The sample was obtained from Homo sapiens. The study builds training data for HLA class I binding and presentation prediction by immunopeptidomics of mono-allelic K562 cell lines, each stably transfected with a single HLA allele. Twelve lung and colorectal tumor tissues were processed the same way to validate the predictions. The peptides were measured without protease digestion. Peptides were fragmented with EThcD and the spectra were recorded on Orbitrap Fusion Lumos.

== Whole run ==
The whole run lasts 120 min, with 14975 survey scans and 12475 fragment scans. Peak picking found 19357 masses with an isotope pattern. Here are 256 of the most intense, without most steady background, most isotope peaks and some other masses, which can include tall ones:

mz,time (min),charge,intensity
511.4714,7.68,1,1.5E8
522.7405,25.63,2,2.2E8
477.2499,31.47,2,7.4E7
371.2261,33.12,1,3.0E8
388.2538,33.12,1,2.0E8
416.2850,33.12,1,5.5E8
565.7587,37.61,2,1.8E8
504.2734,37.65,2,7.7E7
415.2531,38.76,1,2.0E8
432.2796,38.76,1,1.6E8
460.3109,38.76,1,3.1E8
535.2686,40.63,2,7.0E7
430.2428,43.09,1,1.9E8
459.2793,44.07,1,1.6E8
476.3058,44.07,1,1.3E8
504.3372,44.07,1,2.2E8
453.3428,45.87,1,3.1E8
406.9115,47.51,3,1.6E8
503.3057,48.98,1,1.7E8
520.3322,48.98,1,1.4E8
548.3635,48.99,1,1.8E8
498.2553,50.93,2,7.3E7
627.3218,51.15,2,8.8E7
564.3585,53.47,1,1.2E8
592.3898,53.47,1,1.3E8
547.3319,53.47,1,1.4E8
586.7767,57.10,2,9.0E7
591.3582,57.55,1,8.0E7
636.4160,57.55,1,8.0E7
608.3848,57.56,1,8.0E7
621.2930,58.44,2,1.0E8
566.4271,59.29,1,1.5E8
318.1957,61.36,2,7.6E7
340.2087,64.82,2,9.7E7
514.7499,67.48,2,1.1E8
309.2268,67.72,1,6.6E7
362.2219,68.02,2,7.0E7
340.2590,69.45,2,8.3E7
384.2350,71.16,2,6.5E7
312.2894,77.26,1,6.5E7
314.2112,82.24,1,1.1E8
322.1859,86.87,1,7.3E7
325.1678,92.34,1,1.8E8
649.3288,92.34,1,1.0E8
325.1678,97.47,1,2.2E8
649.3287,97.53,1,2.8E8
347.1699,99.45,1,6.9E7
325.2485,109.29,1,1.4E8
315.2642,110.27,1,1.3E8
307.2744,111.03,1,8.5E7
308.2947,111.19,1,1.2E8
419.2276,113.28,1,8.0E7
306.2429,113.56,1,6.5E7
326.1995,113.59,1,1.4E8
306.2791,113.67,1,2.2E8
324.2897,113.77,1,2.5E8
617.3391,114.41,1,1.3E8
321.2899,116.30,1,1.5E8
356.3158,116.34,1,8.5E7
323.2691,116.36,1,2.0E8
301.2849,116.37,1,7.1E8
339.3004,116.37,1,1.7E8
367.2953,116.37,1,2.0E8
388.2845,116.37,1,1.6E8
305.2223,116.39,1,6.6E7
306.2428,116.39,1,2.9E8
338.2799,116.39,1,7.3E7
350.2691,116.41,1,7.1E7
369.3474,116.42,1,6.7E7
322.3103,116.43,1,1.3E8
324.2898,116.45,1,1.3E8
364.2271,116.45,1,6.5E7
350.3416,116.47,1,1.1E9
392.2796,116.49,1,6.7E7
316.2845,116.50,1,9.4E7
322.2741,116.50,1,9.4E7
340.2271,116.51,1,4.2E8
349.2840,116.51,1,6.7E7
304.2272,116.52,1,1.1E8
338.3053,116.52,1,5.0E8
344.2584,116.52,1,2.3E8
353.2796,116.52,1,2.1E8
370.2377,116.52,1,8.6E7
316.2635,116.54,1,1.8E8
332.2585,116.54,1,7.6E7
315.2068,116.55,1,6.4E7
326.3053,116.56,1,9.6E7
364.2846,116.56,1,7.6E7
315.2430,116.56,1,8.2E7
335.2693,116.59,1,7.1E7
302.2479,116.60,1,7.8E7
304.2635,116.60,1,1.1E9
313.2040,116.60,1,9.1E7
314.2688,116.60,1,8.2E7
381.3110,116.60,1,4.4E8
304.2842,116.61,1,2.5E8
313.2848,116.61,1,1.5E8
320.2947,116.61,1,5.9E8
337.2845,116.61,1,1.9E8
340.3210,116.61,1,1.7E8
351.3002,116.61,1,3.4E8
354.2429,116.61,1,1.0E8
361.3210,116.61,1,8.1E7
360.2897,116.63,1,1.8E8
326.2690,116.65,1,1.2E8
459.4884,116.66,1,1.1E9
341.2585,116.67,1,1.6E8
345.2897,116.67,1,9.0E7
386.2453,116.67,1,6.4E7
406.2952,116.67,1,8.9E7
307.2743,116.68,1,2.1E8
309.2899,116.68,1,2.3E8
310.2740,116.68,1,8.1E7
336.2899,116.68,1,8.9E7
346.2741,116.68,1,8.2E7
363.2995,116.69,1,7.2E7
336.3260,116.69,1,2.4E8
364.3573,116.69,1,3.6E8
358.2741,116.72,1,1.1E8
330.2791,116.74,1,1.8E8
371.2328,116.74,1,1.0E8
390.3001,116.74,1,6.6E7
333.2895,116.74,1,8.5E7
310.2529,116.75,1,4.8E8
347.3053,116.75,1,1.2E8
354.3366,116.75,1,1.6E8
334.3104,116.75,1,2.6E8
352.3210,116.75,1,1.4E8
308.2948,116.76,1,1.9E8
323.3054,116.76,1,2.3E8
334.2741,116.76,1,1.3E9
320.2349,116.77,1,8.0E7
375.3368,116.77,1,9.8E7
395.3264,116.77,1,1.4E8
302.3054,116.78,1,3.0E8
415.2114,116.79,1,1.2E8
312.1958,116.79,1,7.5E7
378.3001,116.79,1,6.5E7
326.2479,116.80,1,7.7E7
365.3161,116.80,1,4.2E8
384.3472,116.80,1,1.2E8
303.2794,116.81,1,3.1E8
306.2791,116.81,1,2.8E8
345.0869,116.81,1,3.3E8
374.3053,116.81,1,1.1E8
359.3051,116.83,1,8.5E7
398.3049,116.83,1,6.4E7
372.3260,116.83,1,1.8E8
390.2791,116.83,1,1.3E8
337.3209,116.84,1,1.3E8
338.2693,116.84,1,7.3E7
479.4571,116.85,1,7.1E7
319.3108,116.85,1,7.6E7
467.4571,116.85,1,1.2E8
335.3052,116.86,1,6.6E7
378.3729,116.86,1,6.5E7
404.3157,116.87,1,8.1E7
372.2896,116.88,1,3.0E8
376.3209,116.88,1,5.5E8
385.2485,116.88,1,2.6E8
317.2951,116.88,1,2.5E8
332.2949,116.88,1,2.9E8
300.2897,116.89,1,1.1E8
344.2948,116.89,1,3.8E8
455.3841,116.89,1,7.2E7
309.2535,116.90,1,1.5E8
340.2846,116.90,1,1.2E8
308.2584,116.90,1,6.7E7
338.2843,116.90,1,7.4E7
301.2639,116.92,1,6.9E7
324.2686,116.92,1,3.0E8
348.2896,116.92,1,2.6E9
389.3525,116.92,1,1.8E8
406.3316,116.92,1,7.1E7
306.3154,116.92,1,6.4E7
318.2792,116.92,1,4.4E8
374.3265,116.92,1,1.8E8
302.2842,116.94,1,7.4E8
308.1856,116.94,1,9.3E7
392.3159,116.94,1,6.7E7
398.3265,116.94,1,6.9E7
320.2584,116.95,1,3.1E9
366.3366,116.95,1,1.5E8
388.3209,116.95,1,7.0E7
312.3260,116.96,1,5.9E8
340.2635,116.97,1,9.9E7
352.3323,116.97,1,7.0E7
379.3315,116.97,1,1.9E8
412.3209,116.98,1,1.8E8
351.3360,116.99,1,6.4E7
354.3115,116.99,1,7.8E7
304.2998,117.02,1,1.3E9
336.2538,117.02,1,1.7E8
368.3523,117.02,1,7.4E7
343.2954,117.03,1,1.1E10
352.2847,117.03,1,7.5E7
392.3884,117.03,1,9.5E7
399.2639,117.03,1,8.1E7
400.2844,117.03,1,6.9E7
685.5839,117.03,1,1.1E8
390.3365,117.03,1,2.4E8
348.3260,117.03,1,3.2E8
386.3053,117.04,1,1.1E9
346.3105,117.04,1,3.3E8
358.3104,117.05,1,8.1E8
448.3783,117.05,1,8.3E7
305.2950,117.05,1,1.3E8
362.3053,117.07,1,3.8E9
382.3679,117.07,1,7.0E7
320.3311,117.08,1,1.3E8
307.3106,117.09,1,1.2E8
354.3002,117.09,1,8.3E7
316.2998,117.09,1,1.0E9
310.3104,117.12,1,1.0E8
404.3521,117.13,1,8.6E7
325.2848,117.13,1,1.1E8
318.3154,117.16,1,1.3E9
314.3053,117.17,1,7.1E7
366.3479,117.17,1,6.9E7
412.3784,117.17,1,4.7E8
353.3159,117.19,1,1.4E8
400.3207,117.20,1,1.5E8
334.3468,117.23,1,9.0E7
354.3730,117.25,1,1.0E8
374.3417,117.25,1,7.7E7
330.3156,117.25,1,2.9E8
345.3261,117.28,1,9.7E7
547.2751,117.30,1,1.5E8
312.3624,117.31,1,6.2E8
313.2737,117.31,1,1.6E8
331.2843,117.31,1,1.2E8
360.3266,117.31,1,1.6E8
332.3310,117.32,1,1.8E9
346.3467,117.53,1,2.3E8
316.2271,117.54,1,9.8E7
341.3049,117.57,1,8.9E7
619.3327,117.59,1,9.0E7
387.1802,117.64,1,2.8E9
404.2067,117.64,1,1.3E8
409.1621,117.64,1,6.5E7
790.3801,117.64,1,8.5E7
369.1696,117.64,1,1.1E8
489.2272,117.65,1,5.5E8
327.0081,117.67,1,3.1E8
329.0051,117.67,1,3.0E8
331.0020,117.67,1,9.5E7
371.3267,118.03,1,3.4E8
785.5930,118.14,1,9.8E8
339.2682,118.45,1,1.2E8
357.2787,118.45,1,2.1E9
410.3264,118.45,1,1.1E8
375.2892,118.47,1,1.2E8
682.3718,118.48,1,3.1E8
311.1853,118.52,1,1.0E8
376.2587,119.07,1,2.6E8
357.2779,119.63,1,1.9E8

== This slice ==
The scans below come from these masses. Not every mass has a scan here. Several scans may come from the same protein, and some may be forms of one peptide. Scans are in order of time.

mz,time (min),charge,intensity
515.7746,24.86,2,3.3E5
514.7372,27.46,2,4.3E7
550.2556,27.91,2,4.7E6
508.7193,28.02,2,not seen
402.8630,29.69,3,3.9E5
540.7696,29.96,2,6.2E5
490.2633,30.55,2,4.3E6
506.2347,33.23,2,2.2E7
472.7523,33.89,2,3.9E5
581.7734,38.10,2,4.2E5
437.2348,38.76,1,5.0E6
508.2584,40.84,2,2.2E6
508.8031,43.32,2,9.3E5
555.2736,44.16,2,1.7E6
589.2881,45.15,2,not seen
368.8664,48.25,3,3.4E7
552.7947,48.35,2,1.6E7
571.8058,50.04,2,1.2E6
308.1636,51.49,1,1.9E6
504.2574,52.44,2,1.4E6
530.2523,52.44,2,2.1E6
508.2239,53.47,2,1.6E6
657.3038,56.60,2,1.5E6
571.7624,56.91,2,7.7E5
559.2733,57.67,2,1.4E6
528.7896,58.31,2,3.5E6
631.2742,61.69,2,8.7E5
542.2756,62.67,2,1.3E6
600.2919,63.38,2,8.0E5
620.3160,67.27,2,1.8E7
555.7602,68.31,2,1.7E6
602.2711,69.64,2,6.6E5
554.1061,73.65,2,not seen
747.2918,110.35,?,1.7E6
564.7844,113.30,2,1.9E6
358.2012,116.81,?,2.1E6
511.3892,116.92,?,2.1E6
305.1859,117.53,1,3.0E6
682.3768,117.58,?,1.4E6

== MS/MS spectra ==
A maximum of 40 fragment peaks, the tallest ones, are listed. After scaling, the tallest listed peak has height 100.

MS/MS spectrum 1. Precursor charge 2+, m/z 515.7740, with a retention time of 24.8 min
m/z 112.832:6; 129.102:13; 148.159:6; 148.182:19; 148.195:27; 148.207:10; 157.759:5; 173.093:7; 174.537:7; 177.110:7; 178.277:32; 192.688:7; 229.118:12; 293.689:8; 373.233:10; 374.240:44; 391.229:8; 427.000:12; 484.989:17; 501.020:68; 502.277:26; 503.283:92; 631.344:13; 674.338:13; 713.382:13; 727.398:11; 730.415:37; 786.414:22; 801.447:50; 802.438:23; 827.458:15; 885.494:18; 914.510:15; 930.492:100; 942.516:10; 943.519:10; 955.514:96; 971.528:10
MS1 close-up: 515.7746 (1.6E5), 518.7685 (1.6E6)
Matched peaks: [(674.338, "y6"), (802.438, "y7"), (786.414, "z7"), (885.494, "z8"), (229.118, "b2"), (713.382, "b6"), (374.240, "c3"), (503.283, "c4"), (631.344, "c5"), (730.415, "c6"), (801.447, "c7"), (930.492, "c8"), (373.233, "c3-1"), (502.277, "c4-1")]
Best candidate: EVKEQVAEV 99%
Source protein: Apolipoprotein E (APOE, P02649)

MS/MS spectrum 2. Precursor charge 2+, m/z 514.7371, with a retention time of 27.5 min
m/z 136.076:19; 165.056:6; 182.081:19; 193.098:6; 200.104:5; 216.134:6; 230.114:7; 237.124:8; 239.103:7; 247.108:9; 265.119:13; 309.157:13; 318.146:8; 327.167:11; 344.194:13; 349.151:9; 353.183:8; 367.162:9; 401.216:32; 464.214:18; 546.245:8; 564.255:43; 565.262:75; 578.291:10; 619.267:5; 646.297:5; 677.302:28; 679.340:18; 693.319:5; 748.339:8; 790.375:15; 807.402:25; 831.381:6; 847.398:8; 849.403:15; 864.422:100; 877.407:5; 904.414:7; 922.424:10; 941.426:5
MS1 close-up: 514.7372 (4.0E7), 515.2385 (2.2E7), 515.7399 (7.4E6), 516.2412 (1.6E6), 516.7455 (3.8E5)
Matched peaks: [(182.081, "y1"), (239.103, "y2"), (367.162, "y3"), (565.262, "y5"), (693.319, "y6"), (677.302, "z6"), (748.339, "z7"), (265.119, "b2"), (464.214, "b4"), (790.375, "b7"), (847.398, "b8"), (353.183, "c3"), (578.291, "c5"), (679.340, "c6"), (807.402, "c7"), (864.422, "c8"), (349.151, "y3-18"), (247.108, "b2-18"), (318.146, "b3-18"), (237.124, "a2"), (200.104, "internal AQ"), (230.114, "internal TQ"), (309.157, "internal QPT-18"), (327.167, "internal QPT"), (136.076, "imm. Y")]
Best candidate: YTAQPTQGY 99%
Source protein: RNA-binding protein EWS (EWSR1, Q01844)

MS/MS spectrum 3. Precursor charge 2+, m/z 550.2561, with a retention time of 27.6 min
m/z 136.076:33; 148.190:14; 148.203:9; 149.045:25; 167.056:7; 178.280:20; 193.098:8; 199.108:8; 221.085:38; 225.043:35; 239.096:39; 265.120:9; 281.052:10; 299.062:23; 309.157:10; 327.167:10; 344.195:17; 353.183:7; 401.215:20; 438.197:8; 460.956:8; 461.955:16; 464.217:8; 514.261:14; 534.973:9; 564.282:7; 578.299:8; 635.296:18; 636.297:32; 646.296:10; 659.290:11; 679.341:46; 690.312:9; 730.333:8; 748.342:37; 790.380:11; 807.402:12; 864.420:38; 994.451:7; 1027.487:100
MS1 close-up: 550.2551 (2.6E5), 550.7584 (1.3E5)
Against scan 2, this peptide measures about 71.04 Da heavier. Shared peaks include that scan's b2, b4, b7, c3, c5, c6, c7 and c8. Moved by the same mass: scan 2's y3 to 438.197 (y4 here), y5 to 636.297 (y6 here), z6 to 748.342 (z7 here).
Matched peaks: [(438.197, "y4"), (636.297, "y6"), (748.342, "z7"), (265.120, "b2"), (464.217, "b4"), (790.380, "b7"), (353.183, "c3"), (578.299, "c5"), (679.341, "c6"), (807.402, "c7"), (864.420, "c8"), (1027.487, "c9"), (199.108, "internal PT"), (309.157, "internal QPT-18"), (327.167, "internal QPT"), (136.076, "imm. Y")]
Best candidate: YTAQPTQGYA 99%
Source protein: RNA-binding protein EWS (EWSR1, Q01844)

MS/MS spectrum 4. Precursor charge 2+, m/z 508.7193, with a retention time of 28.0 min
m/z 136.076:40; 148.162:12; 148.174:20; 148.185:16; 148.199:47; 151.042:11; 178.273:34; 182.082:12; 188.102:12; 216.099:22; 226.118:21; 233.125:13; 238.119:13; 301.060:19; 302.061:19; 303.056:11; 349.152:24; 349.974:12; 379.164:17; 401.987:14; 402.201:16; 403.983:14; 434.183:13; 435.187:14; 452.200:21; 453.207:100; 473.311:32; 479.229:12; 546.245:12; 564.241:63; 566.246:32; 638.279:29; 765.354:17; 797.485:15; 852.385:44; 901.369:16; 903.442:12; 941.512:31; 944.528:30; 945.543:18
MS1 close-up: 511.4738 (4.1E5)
Matched peaks: [(182.082, "y1"), (453.207, "y4"), (638.279, "y6"), (216.099, "b2"), (379.164, "b3"), (564.241, "b5"), (233.125, "c2"), (765.354, "c7"), (852.385, "c8"), (435.187, "y4-18"), (566.246, "z5+1"), (452.200, "c4-1"), (188.102, "a2"), (226.118, "internal QP"), (349.152, "internal YGQ"), (136.076, "imm. Y")]
Best candidate: NTYGQPSSY 98%
Source protein: RNA-binding protein EWS (EWSR1, Q01844)

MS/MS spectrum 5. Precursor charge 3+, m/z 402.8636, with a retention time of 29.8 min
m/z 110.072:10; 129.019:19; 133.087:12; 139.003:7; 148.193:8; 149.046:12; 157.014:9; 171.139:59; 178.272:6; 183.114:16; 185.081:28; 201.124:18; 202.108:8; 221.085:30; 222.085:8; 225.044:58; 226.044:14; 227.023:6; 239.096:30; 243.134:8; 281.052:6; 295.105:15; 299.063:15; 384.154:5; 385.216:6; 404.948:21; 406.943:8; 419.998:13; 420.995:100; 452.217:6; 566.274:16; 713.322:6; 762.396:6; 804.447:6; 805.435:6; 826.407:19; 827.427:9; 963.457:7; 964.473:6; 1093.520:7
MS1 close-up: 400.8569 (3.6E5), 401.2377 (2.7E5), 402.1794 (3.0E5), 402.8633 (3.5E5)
Matched peaks: [(762.396, "y6"), (713.322, "c6"), (826.407, "c7"), (963.457, "c8"), (243.134, "y2-18"), (201.124, "a2"), (110.072, "imm. H")]
Best candidate: EVTDHNLHEL 90%
Source protein: U3 small nucleolar ribonucleoprotein protein IMP3 (IMP3, Q9NV31)

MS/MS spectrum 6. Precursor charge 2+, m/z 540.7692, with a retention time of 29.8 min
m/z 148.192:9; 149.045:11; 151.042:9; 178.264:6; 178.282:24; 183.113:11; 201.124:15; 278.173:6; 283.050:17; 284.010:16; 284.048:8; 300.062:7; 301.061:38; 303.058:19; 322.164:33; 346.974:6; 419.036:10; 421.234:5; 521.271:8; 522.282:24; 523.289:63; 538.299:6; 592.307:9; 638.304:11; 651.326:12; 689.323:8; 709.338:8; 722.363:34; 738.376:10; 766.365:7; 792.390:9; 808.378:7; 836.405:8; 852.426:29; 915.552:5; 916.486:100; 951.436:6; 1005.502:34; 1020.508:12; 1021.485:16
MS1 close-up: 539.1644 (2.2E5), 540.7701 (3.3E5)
Matched peaks: [(538.299, "y4"), (738.376, "y6"), (852.426, "y7"), (322.164, "z2"), (421.234, "z3"), (522.282, "z4"), (651.326, "z5"), (722.363, "z6"), (836.405, "z7"), (916.486, "c8"), (521.271, "y4-17"), (523.289, "z4+1"), (201.124, "a2")]
Best candidate: EVNAETVRY 99%
Source protein: DNA-directed RNA polymerase III subunit RPC1 (POLR3A, O14802)

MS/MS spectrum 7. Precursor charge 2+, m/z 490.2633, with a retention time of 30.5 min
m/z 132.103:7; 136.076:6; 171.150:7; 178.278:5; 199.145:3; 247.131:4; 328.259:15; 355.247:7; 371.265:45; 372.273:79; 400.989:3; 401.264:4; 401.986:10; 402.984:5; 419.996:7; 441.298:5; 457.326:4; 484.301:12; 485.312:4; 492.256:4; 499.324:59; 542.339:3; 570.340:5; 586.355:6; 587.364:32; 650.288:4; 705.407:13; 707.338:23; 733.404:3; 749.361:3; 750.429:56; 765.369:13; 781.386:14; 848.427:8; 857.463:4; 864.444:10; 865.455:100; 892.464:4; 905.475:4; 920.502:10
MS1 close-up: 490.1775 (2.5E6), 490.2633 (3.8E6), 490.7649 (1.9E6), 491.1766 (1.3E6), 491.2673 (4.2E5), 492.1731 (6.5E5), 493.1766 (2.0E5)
Matched peaks: [(132.103, "y1"), (247.131, "y2"), (781.386, "y7"), (765.369, "z7"), (864.444, "z8"), (199.145, "b2"), (355.247, "b3"), (733.404, "b7"), (848.427, "b8"), (372.273, "c3"), (750.429, "c7"), (865.455, "c8"), (371.265, "c3-1"), (499.324, "c5-1"), (171.150, "a2"), (705.407, "a7"), (136.076, "imm. Y")]
Best candidate: VVRAGYSDL 65%; else VVRAGSYDL 35%
The order of two neighbouring residues is in doubt.
Source protein: Immunoglobulin superfamily member 2 (CD101, Q93033), if the peptide is right

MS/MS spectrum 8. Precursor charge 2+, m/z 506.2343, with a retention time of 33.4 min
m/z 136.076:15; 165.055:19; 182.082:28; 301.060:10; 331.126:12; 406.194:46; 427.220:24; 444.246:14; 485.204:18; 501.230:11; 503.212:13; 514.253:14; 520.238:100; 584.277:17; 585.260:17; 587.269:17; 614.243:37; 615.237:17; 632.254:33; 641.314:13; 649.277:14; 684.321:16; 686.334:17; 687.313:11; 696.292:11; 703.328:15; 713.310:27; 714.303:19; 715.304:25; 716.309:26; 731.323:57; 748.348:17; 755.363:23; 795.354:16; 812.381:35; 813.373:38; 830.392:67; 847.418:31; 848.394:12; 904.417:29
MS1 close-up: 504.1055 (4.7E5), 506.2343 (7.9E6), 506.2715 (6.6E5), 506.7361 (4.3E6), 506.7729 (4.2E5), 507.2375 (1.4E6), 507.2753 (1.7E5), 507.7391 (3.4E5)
Matched peaks: [(182.082, "y1"), (503.212, "b5"), (632.254, "b6"), (731.323, "b7"), (830.392, "b8"), (406.194, "c4"), (520.238, "c5"), (649.277, "c6"), (748.348, "c7"), (847.418, "c8"), (485.204, "b5-18"), (614.243, "b6-18"), (713.310, "b7-18"), (714.303, "b7-17"), (812.381, "b8-18"), (703.328, "a7"), (331.126, "internal SNE"), (136.076, "imm. Y")]
Best candidate: ETASNEVVY 99%
Source protein: Kinesin-like protein KIF2C (KIF2C, Q99661)

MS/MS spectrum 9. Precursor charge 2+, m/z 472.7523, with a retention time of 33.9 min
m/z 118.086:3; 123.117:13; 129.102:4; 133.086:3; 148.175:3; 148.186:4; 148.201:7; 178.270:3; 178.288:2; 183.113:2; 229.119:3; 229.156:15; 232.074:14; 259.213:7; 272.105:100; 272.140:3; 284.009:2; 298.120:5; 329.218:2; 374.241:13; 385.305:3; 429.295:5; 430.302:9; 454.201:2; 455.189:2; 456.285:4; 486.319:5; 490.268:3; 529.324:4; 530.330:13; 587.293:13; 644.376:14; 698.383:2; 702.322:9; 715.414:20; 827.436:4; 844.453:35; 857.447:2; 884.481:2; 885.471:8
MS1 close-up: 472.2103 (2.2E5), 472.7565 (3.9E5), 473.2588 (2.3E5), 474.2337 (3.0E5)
Matched peaks: [(118.086, "y1"), (456.285, "b4"), (698.383, "b7"), (827.436, "b8"), (259.213, "c2"), (374.241, "c3"), (530.330, "c5"), (644.376, "c6"), (715.414, "c7"), (844.453, "c8"), (229.119, "y2-18"), (529.324, "c5-1"), (329.218, "a3")]
Best candidate: KLDVGNAEV 90%
Source protein: B-cell receptor-associated protein 31 (BCAP31, P51572)

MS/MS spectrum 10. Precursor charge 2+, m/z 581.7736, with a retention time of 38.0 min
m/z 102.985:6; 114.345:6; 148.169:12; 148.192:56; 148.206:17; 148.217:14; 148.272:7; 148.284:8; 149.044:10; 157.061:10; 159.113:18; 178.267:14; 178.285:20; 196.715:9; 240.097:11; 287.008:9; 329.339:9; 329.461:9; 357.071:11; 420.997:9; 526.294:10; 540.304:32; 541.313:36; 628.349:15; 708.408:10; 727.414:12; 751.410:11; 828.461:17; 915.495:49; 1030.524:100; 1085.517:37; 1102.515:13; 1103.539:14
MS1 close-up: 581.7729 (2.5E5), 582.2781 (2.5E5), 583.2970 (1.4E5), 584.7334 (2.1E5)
Matched peaks: [(541.313, "c5"), (628.349, "c6"), (727.414, "c7"), (828.461, "c8"), (915.495, "c9"), (1030.524, "c10"), (540.304, "c5-1"), (159.113, "a2")]
Best candidate: SVISHSVTSDM 99%
Source protein: ADP-ribosylation factor GTPase-activating protein 3 (ARFGAP3, Q9NP61)

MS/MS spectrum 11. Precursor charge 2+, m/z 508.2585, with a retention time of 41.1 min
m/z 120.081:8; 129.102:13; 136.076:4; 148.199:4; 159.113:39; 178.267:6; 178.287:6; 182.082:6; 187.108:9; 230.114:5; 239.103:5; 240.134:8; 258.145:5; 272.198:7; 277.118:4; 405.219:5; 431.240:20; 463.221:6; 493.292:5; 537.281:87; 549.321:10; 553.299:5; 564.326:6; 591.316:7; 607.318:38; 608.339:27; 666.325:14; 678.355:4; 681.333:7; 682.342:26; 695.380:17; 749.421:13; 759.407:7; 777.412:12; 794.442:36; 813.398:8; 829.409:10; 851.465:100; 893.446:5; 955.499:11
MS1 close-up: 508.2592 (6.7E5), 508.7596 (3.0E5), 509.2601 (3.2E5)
Matched peaks: [(182.082, "y1"), (239.103, "y2"), (553.299, "y5"), (682.342, "y6"), (829.409, "y7"), (537.281, "z5"), (666.325, "z6"), (813.398, "z7"), (187.108, "b2"), (463.221, "b4"), (591.316, "b5"), (678.355, "b6"), (777.412, "b7"), (608.339, "c5"), (695.380, "c6"), (794.442, "c7"), (851.465, "c8"), (759.407, "b7-18"), (159.113, "a2"), (749.421, "a7"), (240.134, "internal EK-18"), (258.145, "internal EK"), (277.118, "internal FE"), (120.081, "imm. F"), (136.076, "imm. Y")]
Best candidate: SVFEKSVGY 99%
Source protein: 1-aminocyclopropane-1-carboxylate synthase-like protein 1 (ACCS, Q96QU6)

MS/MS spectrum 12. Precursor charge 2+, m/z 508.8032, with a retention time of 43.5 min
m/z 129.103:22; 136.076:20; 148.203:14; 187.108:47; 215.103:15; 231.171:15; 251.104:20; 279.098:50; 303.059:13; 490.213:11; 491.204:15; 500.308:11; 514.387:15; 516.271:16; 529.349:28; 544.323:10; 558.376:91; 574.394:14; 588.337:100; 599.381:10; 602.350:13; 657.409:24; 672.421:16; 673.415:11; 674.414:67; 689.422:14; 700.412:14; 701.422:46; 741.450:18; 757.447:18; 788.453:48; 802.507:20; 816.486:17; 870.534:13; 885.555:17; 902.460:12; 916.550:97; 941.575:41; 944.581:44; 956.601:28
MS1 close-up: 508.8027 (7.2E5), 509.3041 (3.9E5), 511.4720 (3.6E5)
Matched peaks: [(529.349, "z5"), (657.409, "z6"), (602.350, "c5"), (816.486, "c7"), (944.581, "c8"), (870.534, "y8-17")]
Best candidate: ETIQIITKA 90%
Source protein: Ubiquitin carboxyl-terminal hydrolase 25 (USP25, Q9UHP3)

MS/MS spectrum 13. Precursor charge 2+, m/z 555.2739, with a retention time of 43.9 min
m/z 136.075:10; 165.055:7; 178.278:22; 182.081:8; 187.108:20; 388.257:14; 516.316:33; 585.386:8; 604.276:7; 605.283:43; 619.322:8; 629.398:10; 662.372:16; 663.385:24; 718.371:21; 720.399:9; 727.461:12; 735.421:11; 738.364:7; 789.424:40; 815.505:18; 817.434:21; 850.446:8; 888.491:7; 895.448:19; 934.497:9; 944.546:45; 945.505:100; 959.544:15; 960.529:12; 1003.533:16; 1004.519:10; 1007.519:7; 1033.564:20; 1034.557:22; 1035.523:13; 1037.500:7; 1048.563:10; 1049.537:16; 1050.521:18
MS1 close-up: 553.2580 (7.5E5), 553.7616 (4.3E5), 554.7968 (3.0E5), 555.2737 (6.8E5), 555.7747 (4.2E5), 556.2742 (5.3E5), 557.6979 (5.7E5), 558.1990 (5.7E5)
Matched peaks: [(182.081, "y1"), (735.421, "y6"), (895.448, "y7"), (662.372, "z5"), (605.283, "c5"), (718.371, "c6"), (817.434, "c7"), (945.505, "c8"), (663.385, "z5+1"), (604.276, "c5-1"), (187.108, "a2"), (136.075, "imm. Y")]
Best candidate: DVC(+57.02)GRLVQY 99%
Source protein: Apolipoprotein E (APOE, P02649)

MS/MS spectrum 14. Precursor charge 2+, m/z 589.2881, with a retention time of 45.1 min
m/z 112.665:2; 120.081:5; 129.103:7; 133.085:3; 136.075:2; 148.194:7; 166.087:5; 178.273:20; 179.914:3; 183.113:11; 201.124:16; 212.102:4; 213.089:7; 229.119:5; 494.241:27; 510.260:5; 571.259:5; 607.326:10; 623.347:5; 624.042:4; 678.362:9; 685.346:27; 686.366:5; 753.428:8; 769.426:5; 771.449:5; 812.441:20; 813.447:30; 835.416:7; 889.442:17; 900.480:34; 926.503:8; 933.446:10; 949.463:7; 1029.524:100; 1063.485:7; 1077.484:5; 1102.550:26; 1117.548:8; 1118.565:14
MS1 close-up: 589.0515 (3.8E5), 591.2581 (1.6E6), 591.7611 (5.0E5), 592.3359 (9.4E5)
Matched peaks: [(166.087, "y1"), (510.260, "y4"), (623.347, "y5"), (835.416, "y7"), (949.463, "y8"), (494.241, "z4"), (607.326, "z5"), (933.446, "z8"), (229.119, "b2"), (685.346, "c6"), (813.447, "c7"), (900.480, "c8"), (1029.524, "c9"), (571.259, "c5-1"), (812.441, "c7-1"), (201.124, "a2"), (212.102, "internal NP"), (213.089, "internal PD"), (120.081, "imm. F")]
Best candidate: EVNPDIKSEF 99%
Source protein: Midnolin (MIDN, Q504T8)

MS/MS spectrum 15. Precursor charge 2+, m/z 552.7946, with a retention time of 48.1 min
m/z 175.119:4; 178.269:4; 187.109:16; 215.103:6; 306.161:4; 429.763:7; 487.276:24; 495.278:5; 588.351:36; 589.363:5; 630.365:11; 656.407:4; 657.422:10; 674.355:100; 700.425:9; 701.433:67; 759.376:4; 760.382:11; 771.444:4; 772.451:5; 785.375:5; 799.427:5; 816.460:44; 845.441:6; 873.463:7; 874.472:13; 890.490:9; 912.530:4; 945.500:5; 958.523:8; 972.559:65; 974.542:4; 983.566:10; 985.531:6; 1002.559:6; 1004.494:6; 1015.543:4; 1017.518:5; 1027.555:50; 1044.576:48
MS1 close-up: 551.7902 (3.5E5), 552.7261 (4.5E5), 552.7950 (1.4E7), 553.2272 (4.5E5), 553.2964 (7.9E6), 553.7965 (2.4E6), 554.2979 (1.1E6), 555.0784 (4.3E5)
Matched peaks: [(306.161, "y2"), (890.490, "y7"), (495.278, "y8(2+)"), (674.355, "z5"), (874.472, "z7"), (487.276, "z8(2+)"), (215.103, "b2"), (799.427, "b7"), (588.351, "c5"), (701.433, "c6"), (816.460, "c7"), (972.559, "c8"), (760.382, "y6-17"), (873.463, "y7-17"), (974.542, "z8+1"), (700.425, "c6-1"), (187.109, "a2")]
Best candidate: DVISRIDRM 99%
Source protein: Mediator of RNA polymerase II transcription subunit 27 (MED27, Q6P2C8)

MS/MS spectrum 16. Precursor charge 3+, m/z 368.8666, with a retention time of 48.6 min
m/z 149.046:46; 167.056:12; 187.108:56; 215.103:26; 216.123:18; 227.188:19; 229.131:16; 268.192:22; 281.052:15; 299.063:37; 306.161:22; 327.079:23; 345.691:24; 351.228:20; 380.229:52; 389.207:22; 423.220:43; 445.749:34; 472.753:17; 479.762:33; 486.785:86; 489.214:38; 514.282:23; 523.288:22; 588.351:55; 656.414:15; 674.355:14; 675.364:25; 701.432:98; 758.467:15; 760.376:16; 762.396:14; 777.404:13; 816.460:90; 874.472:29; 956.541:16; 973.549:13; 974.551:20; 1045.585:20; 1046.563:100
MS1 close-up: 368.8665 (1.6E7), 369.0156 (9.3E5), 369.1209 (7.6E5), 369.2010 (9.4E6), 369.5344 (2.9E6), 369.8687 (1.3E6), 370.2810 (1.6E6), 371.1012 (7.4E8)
The same neutral mass as scan 15, at another charge and at about the same time. Recurring here: scan 15's b2, c5, c6, c7, y2, z5 and z7.
Matched peaks: [(306.161, "y2"), (345.691, "y5(2+)"), (777.404, "y6"), (389.207, "y6(2+)"), (445.749, "y7(2+)"), (674.355, "z5"), (874.472, "z7"), (973.549, "z8"), (215.103, "b2"), (588.351, "c5"), (701.432, "c6"), (816.460, "c7"), (486.785, "c8(2+)"), (760.376, "y6-17"), (675.364, "z5+1"), (762.396, "z6+1"), (974.551, "z8+1"), (187.108, "a2")]
Best candidate: DVISRIDRM 99%
Source protein: Mediator of RNA polymerase II transcription subunit 27 (MED27, Q6P2C8)

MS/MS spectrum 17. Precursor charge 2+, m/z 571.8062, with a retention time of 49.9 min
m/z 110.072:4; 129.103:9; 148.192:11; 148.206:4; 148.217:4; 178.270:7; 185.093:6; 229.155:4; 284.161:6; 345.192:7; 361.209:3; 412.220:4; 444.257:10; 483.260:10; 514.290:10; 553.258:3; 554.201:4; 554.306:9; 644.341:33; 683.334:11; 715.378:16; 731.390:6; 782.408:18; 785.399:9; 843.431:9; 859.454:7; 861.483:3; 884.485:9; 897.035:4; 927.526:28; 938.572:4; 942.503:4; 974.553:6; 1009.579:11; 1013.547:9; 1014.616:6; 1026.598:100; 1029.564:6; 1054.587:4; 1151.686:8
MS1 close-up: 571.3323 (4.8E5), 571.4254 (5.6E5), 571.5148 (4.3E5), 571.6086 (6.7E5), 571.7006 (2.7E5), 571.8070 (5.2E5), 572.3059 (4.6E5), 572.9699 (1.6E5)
Matched peaks: [(361.209, "y3"), (731.390, "y7"), (859.454, "y8"), (1029.564, "y10"), (345.192, "z3"), (444.257, "z4"), (644.341, "z6"), (715.378, "z7"), (843.431, "z8"), (942.503, "z9"), (1013.547, "z10"), (185.093, "b2"), (284.161, "b3"), (412.220, "b4"), (483.260, "b5"), (683.334, "b7"), (782.408, "b8"), (1009.579, "b10"), (927.526, "c9"), (1026.598, "c10")]
Best candidate: (+42.01)-AAVQAAEVKVD 99%
Source protein: Lysine--tRNA ligase (KARS1, Q15046)

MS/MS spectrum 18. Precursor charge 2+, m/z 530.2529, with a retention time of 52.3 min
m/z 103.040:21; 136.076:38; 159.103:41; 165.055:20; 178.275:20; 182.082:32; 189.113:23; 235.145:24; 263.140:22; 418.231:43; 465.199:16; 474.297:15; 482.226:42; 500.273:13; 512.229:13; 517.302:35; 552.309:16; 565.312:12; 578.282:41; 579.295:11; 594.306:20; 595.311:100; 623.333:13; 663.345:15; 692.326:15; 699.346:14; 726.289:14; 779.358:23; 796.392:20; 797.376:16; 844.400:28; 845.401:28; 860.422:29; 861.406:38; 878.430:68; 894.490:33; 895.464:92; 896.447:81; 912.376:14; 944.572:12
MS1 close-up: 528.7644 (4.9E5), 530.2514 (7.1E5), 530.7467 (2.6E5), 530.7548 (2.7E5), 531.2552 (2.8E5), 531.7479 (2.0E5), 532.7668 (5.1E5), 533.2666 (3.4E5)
Matched peaks: [(182.082, "y1"), (482.226, "y4"), (595.311, "y5"), (797.376, "y7"), (896.447, "y8"), (579.295, "z5"), (263.140, "b2"), (465.199, "b4"), (578.282, "b5"), (692.326, "b6"), (779.358, "b7"), (878.430, "b8"), (796.392, "c7"), (895.464, "c8"), (860.422, "b8-18"), (861.406, "b8-17"), (594.306, "c5-1"), (235.145, "a2"), (136.076, "imm. Y")]
Best candidate: YVSDINSVY 99%
Source protein: Inhibitor of Bruton tyrosine kinase (IBTK, Q9P2D0)

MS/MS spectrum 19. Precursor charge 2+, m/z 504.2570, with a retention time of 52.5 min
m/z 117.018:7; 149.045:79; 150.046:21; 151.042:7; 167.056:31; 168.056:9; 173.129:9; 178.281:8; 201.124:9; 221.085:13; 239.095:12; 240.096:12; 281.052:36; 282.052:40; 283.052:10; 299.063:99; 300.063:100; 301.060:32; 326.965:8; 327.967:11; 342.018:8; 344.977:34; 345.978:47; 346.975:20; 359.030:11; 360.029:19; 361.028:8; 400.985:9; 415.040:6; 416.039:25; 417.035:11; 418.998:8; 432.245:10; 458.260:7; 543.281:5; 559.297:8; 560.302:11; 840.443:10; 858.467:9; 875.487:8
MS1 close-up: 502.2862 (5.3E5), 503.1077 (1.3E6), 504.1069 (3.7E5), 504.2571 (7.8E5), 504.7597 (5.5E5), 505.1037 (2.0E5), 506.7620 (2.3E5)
Matched peaks: [(201.124, "b2"), (543.281, "b5"), (858.467, "b8"), (432.245, "c4"), (560.302, "c5"), (875.487, "c8"), (840.443, "b8-18"), (559.297, "c5-1"), (173.129, "a2")]
Best candidate: TVVDQTTLM 85%
Source protein: Transformation/transcription domain-associated protein (TRRAP, Q9Y4A5)

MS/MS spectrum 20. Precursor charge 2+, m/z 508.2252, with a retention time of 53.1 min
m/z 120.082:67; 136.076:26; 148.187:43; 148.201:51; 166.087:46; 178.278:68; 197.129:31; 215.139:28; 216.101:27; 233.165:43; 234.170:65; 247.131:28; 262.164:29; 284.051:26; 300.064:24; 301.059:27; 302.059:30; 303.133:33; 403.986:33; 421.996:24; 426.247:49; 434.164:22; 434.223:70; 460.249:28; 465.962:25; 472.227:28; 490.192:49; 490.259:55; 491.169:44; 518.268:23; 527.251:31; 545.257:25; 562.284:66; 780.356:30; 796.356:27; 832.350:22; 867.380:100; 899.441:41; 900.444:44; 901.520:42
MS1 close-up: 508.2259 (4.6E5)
Matched peaks: [(166.087, "y1"), (545.257, "b5"), (434.223, "c4"), (562.284, "c5"), (780.356, "c7"), (867.380, "c8"), (527.251, "b5-18"), (832.350, "b8-18"), (215.139, "a2"), (120.082, "imm. F")]
Best candidate: ELSSQMSSF 70%
Source protein: Kinesin-like protein KIF2C (KIF2C, Q99661), if the peptide is right

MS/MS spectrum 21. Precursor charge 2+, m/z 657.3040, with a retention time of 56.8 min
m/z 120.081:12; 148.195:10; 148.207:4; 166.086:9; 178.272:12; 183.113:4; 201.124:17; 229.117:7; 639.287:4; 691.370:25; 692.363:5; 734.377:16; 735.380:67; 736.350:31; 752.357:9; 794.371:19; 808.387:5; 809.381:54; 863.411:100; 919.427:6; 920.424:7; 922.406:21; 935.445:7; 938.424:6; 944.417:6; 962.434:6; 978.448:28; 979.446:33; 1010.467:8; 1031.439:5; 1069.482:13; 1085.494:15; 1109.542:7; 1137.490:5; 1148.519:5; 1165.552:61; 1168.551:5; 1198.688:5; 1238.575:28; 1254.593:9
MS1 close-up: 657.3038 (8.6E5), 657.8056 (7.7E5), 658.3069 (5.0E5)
Matched peaks: [(166.086, "y1"), (752.357, "y6"), (809.381, "y7"), (938.424, "y8"), (1085.494, "y9"), (736.350, "z6"), (922.406, "z8"), (1069.482, "z9"), (1168.551, "z10"), (229.117, "b2"), (962.434, "b8"), (1148.519, "b10"), (735.380, "c6"), (979.446, "c8"), (1165.552, "c10"), (920.424, "y8-18"), (794.371, "z7+1"), (944.417, "b8-18"), (1031.439, "b9-18"), (734.377, "c6-1"), (863.411, "c7-1"), (978.448, "c8-1"), (201.124, "a2"), (120.081, "imm. F")]
Best candidate: EVFEGREDSVF 99%
Source protein: Melanoma-associated antigen 2 (MAGEA2, P43356)

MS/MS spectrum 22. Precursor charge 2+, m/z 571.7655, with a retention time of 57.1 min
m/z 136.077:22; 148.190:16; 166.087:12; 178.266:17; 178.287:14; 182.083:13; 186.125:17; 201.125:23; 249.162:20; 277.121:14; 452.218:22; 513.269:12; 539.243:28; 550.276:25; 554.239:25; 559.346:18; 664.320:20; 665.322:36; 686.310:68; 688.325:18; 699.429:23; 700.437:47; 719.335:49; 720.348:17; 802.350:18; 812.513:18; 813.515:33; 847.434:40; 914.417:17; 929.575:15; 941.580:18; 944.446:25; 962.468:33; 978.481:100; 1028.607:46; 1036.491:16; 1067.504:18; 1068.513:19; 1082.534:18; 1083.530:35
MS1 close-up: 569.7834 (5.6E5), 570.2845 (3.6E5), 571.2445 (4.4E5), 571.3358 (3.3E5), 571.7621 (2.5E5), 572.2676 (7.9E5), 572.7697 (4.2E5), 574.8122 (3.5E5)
Matched peaks: [(182.083, "y1"), (914.417, "y7"), (539.243, "z4"), (686.310, "z5"), (719.335, "c6"), (847.434, "c7"), (978.481, "c8"), (802.350, "z6+1"), (201.125, "a2"), (136.077, "imm. Y")]
Best candidate: EVPDFNKMY 90%
Source protein: Thioredoxin-like protein 4A (TXNL4A, P83876)

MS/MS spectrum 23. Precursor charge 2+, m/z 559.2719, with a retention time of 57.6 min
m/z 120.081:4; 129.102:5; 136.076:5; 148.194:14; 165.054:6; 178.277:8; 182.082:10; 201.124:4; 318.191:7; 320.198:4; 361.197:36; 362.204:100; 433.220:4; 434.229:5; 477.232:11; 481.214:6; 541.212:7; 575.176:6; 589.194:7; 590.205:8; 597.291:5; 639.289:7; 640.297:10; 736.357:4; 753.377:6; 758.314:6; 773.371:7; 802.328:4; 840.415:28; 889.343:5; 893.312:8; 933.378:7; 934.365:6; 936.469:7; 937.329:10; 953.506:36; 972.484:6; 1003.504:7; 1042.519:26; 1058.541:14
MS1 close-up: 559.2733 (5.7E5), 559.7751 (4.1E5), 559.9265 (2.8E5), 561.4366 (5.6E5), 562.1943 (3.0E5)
Matched peaks: [(182.082, "y1"), (773.371, "y6"), (972.484, "z8"), (736.357, "b6"), (936.469, "b8"), (362.204, "c3"), (477.232, "c4"), (640.297, "c5"), (753.377, "c6"), (840.415, "c7"), (953.506, "c8"), (361.197, "c3-1"), (639.289, "c5-1"), (201.124, "internal LS"), (136.076, "imm. Y")]
Best candidate: ESKDYLSLY 99%
Source protein: Speckle-type POZ protein-like (SPOPL, Q6IQ16) (or a close relative)

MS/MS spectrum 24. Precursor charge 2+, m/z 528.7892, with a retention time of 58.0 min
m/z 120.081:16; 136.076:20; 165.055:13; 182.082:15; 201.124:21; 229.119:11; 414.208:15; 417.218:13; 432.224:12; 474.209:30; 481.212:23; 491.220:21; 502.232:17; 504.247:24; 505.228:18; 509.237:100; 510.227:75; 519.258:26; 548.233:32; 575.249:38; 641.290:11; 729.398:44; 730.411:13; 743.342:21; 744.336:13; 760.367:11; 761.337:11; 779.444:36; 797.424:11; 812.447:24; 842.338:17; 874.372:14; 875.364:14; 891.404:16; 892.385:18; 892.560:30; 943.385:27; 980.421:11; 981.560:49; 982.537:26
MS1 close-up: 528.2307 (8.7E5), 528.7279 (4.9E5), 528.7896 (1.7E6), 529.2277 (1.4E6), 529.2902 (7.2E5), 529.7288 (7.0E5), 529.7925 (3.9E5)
Matched peaks: [(182.082, "y1"), (432.224, "y3"), (519.258, "y4"), (729.398, "y6"), (812.447, "z7"), (229.119, "b2"), (779.444, "c7"), (417.218, "z3+1"), (504.247, "z4+1"), (201.124, "a2"), (136.076, "imm. Y")]
Best candidate: EVVPISHLY 99%
Source protein: Melanoma-associated antigen 2 (MAGEA2, P43356)

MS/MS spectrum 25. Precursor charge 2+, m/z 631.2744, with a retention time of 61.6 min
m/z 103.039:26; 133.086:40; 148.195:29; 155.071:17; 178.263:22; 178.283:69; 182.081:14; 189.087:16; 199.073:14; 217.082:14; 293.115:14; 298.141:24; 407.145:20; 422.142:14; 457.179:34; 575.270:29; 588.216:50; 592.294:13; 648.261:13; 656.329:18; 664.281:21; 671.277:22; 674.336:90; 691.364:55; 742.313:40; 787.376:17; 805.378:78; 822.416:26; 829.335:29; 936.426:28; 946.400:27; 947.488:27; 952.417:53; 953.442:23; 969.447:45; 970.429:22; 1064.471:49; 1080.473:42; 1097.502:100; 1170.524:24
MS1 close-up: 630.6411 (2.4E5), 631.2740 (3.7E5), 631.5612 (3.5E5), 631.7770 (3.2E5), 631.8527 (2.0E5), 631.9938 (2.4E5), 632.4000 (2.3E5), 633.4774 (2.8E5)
Matched peaks: [(182.081, "y1"), (457.179, "y3"), (588.216, "y4"), (946.400, "y8"), (671.277, "z5"), (742.313, "z6"), (829.335, "z7"), (217.082, "b2"), (575.270, "b6"), (674.336, "b7"), (805.378, "b8"), (952.417, "b9"), (1080.473, "b10"), (592.294, "c6"), (691.364, "c7"), (822.416, "c8"), (969.447, "c9"), (1097.502, "c10"), (293.115, "y2-17"), (199.073, "b2-18"), (298.141, "b3-18"), (656.329, "b7-18"), (787.376, "b8-18"), (189.087, "a2"), (407.145, "internal MM(+15.99)Q")]
Best candidate: DTVTSAVMM(+15.99)QY 99%
Source protein: E3 ubiquitin-protein ligase MYLIP (MYLIP, Q8WY64)

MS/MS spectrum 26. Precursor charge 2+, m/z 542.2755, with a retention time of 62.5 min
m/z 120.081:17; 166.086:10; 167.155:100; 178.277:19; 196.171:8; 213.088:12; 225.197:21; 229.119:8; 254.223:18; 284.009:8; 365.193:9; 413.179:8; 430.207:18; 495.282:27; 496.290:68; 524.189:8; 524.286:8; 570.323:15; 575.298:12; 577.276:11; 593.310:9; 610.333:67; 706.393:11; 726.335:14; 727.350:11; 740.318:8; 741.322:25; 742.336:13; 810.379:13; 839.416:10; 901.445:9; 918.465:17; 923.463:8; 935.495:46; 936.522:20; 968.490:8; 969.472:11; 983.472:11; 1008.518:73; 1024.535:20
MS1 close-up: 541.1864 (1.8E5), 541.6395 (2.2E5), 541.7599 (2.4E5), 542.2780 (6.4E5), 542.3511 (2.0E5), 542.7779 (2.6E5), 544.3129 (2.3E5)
Matched peaks: [(166.086, "y1"), (726.335, "z6"), (839.416, "z7"), (229.119, "b2"), (593.310, "b5"), (706.393, "b6"), (918.465, "b8"), (496.290, "c4"), (610.333, "c5"), (935.495, "c8"), (575.298, "b5-18"), (901.445, "b8-17"), (495.282, "c4-1"), (365.193, "internal IHN"), (120.081, "imm. F")]
Best candidate: EVIHNLPDF 99%
Source protein: DnaJ homolog subfamily C member 10 (DNAJC10, Q8IXB1)

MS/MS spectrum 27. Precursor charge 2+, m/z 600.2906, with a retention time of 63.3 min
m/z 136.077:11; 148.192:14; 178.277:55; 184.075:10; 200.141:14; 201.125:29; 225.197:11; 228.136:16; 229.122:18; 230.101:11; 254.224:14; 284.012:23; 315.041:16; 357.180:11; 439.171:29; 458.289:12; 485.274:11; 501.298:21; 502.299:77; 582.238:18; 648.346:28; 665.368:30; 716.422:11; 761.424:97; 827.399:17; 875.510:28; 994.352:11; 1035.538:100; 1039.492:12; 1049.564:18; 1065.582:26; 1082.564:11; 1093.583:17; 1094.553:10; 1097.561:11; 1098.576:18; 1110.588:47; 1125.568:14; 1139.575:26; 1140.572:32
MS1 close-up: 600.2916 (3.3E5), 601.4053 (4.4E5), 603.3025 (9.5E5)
Matched peaks: [(439.171, "y3"), (827.399, "z6"), (229.122, "b2"), (357.180, "b3"), (485.274, "b4"), (648.346, "b5"), (761.424, "b6"), (502.299, "c4"), (665.368, "c5"), (875.510, "c7"), (1035.538, "c8"), (501.298, "c4-1"), (201.125, "a2"), (136.077, "imm. Y")]
Best candidate: DIQKYIPC(+57.02)Y 99%
Source protein: BRCA1-A complex subunit Abraxas 1 (ABRAXAS1, Q6UWZ7)

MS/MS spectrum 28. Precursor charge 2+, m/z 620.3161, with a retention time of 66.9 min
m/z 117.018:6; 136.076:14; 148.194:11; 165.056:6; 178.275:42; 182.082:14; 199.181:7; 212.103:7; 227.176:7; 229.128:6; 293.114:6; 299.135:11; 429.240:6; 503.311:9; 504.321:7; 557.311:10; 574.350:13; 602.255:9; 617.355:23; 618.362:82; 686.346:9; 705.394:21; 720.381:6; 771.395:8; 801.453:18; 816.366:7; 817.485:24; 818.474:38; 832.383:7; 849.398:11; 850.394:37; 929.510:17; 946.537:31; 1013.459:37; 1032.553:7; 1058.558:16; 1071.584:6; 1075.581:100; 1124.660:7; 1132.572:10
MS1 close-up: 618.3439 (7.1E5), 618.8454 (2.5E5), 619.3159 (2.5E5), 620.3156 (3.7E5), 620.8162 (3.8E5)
Matched peaks: [(182.082, "y1"), (850.394, "y7"), (1013.459, "y8"), (227.176, "b2"), (801.453, "b7"), (929.510, "b8"), (1058.558, "b9"), (504.321, "c4"), (618.362, "c5"), (705.394, "c6"), (818.474, "c7"), (946.537, "c8"), (1075.581, "c9"), (293.114, "y2-18"), (832.383, "y7-18"), (503.311, "c4-1"), (617.355, "c5-1"), (199.181, "a2"), (212.103, "internal PN"), (299.135, "internal PNS"), (136.076, "imm. Y")]
Best candidate: LIYPNSIQEY 99%
Source protein: Lysosomal-associated transmembrane protein 4B (LAPTM4B, Q86VI4)

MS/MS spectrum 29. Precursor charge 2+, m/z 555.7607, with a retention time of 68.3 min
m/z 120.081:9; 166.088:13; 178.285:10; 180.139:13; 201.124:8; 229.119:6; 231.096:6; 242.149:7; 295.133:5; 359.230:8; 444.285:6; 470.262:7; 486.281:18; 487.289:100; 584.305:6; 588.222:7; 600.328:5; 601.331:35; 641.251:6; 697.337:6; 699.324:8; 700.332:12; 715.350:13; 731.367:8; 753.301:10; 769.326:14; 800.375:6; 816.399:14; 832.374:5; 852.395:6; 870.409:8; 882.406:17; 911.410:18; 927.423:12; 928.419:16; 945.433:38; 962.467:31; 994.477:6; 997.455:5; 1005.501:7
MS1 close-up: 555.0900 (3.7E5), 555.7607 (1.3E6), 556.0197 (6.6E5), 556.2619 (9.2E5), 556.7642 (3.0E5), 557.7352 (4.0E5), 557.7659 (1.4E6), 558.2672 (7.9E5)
Matched peaks: [(166.088, "y1"), (295.133, "y2"), (641.251, "y5"), (769.326, "y6"), (882.406, "y7"), (753.301, "z6"), (229.119, "b2"), (470.262, "b4"), (584.305, "b5"), (715.350, "b6"), (816.399, "b7"), (945.433, "b8"), (359.230, "c3"), (487.289, "c4"), (601.331, "c5"), (962.467, "c8"), (697.337, "b6-18"), (927.423, "b8-18"), (928.419, "b8-17"), (486.281, "c4-1"), (600.328, "c5-1"), (731.367, "c6-1"), (201.124, "a2"), (231.096, "internal TE"), (242.149, "internal IQ"), (120.081, "imm. F")]
Best candidate: EVIQNMTEF 99%
Source protein: Insulin-degrading enzyme (IDE, P14735)

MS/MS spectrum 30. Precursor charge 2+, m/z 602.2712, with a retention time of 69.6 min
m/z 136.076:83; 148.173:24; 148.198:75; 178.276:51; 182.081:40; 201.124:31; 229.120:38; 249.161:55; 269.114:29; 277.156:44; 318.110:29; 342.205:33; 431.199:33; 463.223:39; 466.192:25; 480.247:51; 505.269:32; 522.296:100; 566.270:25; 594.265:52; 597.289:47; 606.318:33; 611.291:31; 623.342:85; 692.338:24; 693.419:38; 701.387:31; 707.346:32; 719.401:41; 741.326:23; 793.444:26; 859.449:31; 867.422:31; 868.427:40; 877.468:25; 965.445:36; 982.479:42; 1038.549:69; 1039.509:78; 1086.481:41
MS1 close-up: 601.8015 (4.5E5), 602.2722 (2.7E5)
Matched peaks: [(182.081, "y1"), (741.326, "y7"), (277.156, "b2"), (463.223, "b4"), (594.265, "b5"), (707.346, "b6"), (965.445, "b9"), (480.247, "c4"), (611.291, "c5"), (868.427, "c8"), (982.479, "c9"), (867.422, "c8-1"), (249.161, "a2"), (566.270, "a5"), (431.199, "internal IADM"), (136.076, "imm. Y")]
Best candidate: YIADMISGNGY 95%
Source protein: Carboxymethylenebutenolidase homolog (CMBL, Q96DG6)

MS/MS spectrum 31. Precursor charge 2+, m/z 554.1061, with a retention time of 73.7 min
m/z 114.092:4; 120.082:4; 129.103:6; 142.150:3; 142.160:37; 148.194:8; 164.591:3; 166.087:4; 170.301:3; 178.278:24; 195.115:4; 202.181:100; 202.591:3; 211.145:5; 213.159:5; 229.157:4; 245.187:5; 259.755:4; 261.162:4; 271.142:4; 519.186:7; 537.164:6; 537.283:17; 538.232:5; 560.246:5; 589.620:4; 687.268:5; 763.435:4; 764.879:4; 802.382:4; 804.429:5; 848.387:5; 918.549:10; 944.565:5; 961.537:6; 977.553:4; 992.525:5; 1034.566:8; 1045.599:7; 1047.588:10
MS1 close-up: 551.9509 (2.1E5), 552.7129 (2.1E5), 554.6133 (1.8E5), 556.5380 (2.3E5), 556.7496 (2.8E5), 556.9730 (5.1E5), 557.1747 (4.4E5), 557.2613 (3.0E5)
Matched peaks: none made
Best candidate: unidentified

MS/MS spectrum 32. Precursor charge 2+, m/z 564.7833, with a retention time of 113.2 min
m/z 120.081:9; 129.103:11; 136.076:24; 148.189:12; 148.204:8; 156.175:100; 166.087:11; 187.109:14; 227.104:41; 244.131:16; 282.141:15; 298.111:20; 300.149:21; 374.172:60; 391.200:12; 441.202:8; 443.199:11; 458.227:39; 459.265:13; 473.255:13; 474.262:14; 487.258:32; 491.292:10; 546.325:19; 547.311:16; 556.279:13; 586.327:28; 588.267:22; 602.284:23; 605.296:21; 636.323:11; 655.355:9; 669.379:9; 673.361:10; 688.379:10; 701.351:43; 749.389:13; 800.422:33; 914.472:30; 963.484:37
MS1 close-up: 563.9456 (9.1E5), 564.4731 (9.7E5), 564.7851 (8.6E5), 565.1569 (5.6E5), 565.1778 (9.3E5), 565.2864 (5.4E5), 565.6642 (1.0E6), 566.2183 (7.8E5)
Matched peaks: [(166.087, "y1"), (688.379, "y5"), (914.472, "y7"), (441.202, "b4"), (588.267, "b5"), (701.351, "b6"), (800.422, "b7"), (963.484, "b8"), (458.227, "c4"), (605.296, "c5"), (673.361, "z5+1"), (187.109, "a2"), (556.279, "parent-17(2+)"), (374.172, "internal PEF"), (487.258, "internal PEFL"), (586.327, "internal PEFLV"), (749.389, "internal PEFLVY"), (120.081, "imm. F"), (136.076, "imm. Y")]
Best candidate: DVPEFLVYF 90%
Source protein: mRNA cap guanine-N(7) methyltransferase (RNMT, O43148)

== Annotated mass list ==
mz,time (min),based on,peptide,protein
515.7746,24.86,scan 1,EVKEQVAEV,APOE
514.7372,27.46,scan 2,YTAQPTQGY,EWSR1
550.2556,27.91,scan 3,YTAQPTQGYA,EWSR1
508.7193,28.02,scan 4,NTYGQPSSY,EWSR1
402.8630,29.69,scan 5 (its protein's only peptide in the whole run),EVTDHNLHEL,IMP3 (rests on one peptide)
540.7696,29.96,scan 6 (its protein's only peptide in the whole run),EVNAETVRY,POLR3A (rests on one peptide)
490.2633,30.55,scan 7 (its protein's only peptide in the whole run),VVRAGYSDL (uncertain),"CD101, if the peptide is right (rests on one peptide)"
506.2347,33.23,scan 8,ETASNEVVY,KIF2C
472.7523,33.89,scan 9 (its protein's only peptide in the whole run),KLDVGNAEV,BCAP31 (rests on one peptide)
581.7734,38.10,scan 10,SVISHSVTSDM,ARFGAP3
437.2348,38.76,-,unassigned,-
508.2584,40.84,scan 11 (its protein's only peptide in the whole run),SVFEKSVGY,ACCS (rests on one peptide)
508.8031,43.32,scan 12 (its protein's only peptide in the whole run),ETIQIITKA,USP25 (rests on one peptide)
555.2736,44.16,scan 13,DVC(+57.02)GRLVQY,APOE
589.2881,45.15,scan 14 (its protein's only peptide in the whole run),EVNPDIKSEF,MIDN (rests on one peptide)
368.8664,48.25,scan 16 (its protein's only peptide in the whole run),DVISRIDRM,MED27 (rests on one peptide)
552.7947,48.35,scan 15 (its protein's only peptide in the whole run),DVISRIDRM,MED27 (rests on one peptide)
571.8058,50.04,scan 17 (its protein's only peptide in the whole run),(+42.01)-AAVQAAEVKVD,KARS1 (rests on one peptide)
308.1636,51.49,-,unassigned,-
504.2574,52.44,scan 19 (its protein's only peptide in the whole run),TVVDQTTLM,TRRAP (rests on one peptide)
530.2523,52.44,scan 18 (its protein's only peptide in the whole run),YVSDINSVY,IBTK (rests on one peptide)
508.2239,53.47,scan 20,ELSSQMSSF (uncertain),"KIF2C, if the peptide is right"
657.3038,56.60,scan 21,EVFEGREDSVF,MAGEA2
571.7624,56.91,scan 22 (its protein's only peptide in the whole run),EVPDFNKMY,TXNL4A (rests on one peptide)
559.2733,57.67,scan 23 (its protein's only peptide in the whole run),ESKDYLSLY,SPOPL (or a close relative) (rests on one peptide)
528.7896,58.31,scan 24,EVVPISHLY,MAGEA2
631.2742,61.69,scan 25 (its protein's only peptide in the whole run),DTVTSAVMM(+15.99)QY,MYLIP (rests on one peptide)
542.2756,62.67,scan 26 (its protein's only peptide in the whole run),EVIHNLPDF,DNAJC10 (rests on one peptide)
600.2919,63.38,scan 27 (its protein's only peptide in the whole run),DIQKYIPC(+57.02)Y,ABRAXAS1 (rests on one peptide)
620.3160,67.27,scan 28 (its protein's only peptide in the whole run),LIYPNSIQEY,LAPTM4B (rests on one peptide)
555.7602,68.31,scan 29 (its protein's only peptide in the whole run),EVIQNMTEF,IDE (rests on one peptide)
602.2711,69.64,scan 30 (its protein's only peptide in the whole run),YIADMISGNGY,CMBL (rests on one peptide)
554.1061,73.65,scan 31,unassigned,-
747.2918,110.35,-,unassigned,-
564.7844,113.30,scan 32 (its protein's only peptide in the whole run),DVPEFLVYF,RNMT (rests on one peptide)
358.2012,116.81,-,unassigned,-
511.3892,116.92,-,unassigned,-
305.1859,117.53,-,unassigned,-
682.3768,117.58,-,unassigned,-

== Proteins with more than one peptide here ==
- Scans 1 and 13: 2 peptides of Apolipoprotein E (APOE, P02649). These scans cover residues 128-136 and 249-257 of its 317 residues.
- Scans 2, 3 and 4: 3 peptides of RNA-binding protein EWS (EWSR1, Q01844). These scans cover residues 21-30 and 212-220 of its 656 residues.
- Scans 21 and 24: 2 peptides of Melanoma-associated antigen 2 (MAGEA2, P43356). These scans cover residues 168-176 and 229-239 of its 314 residues.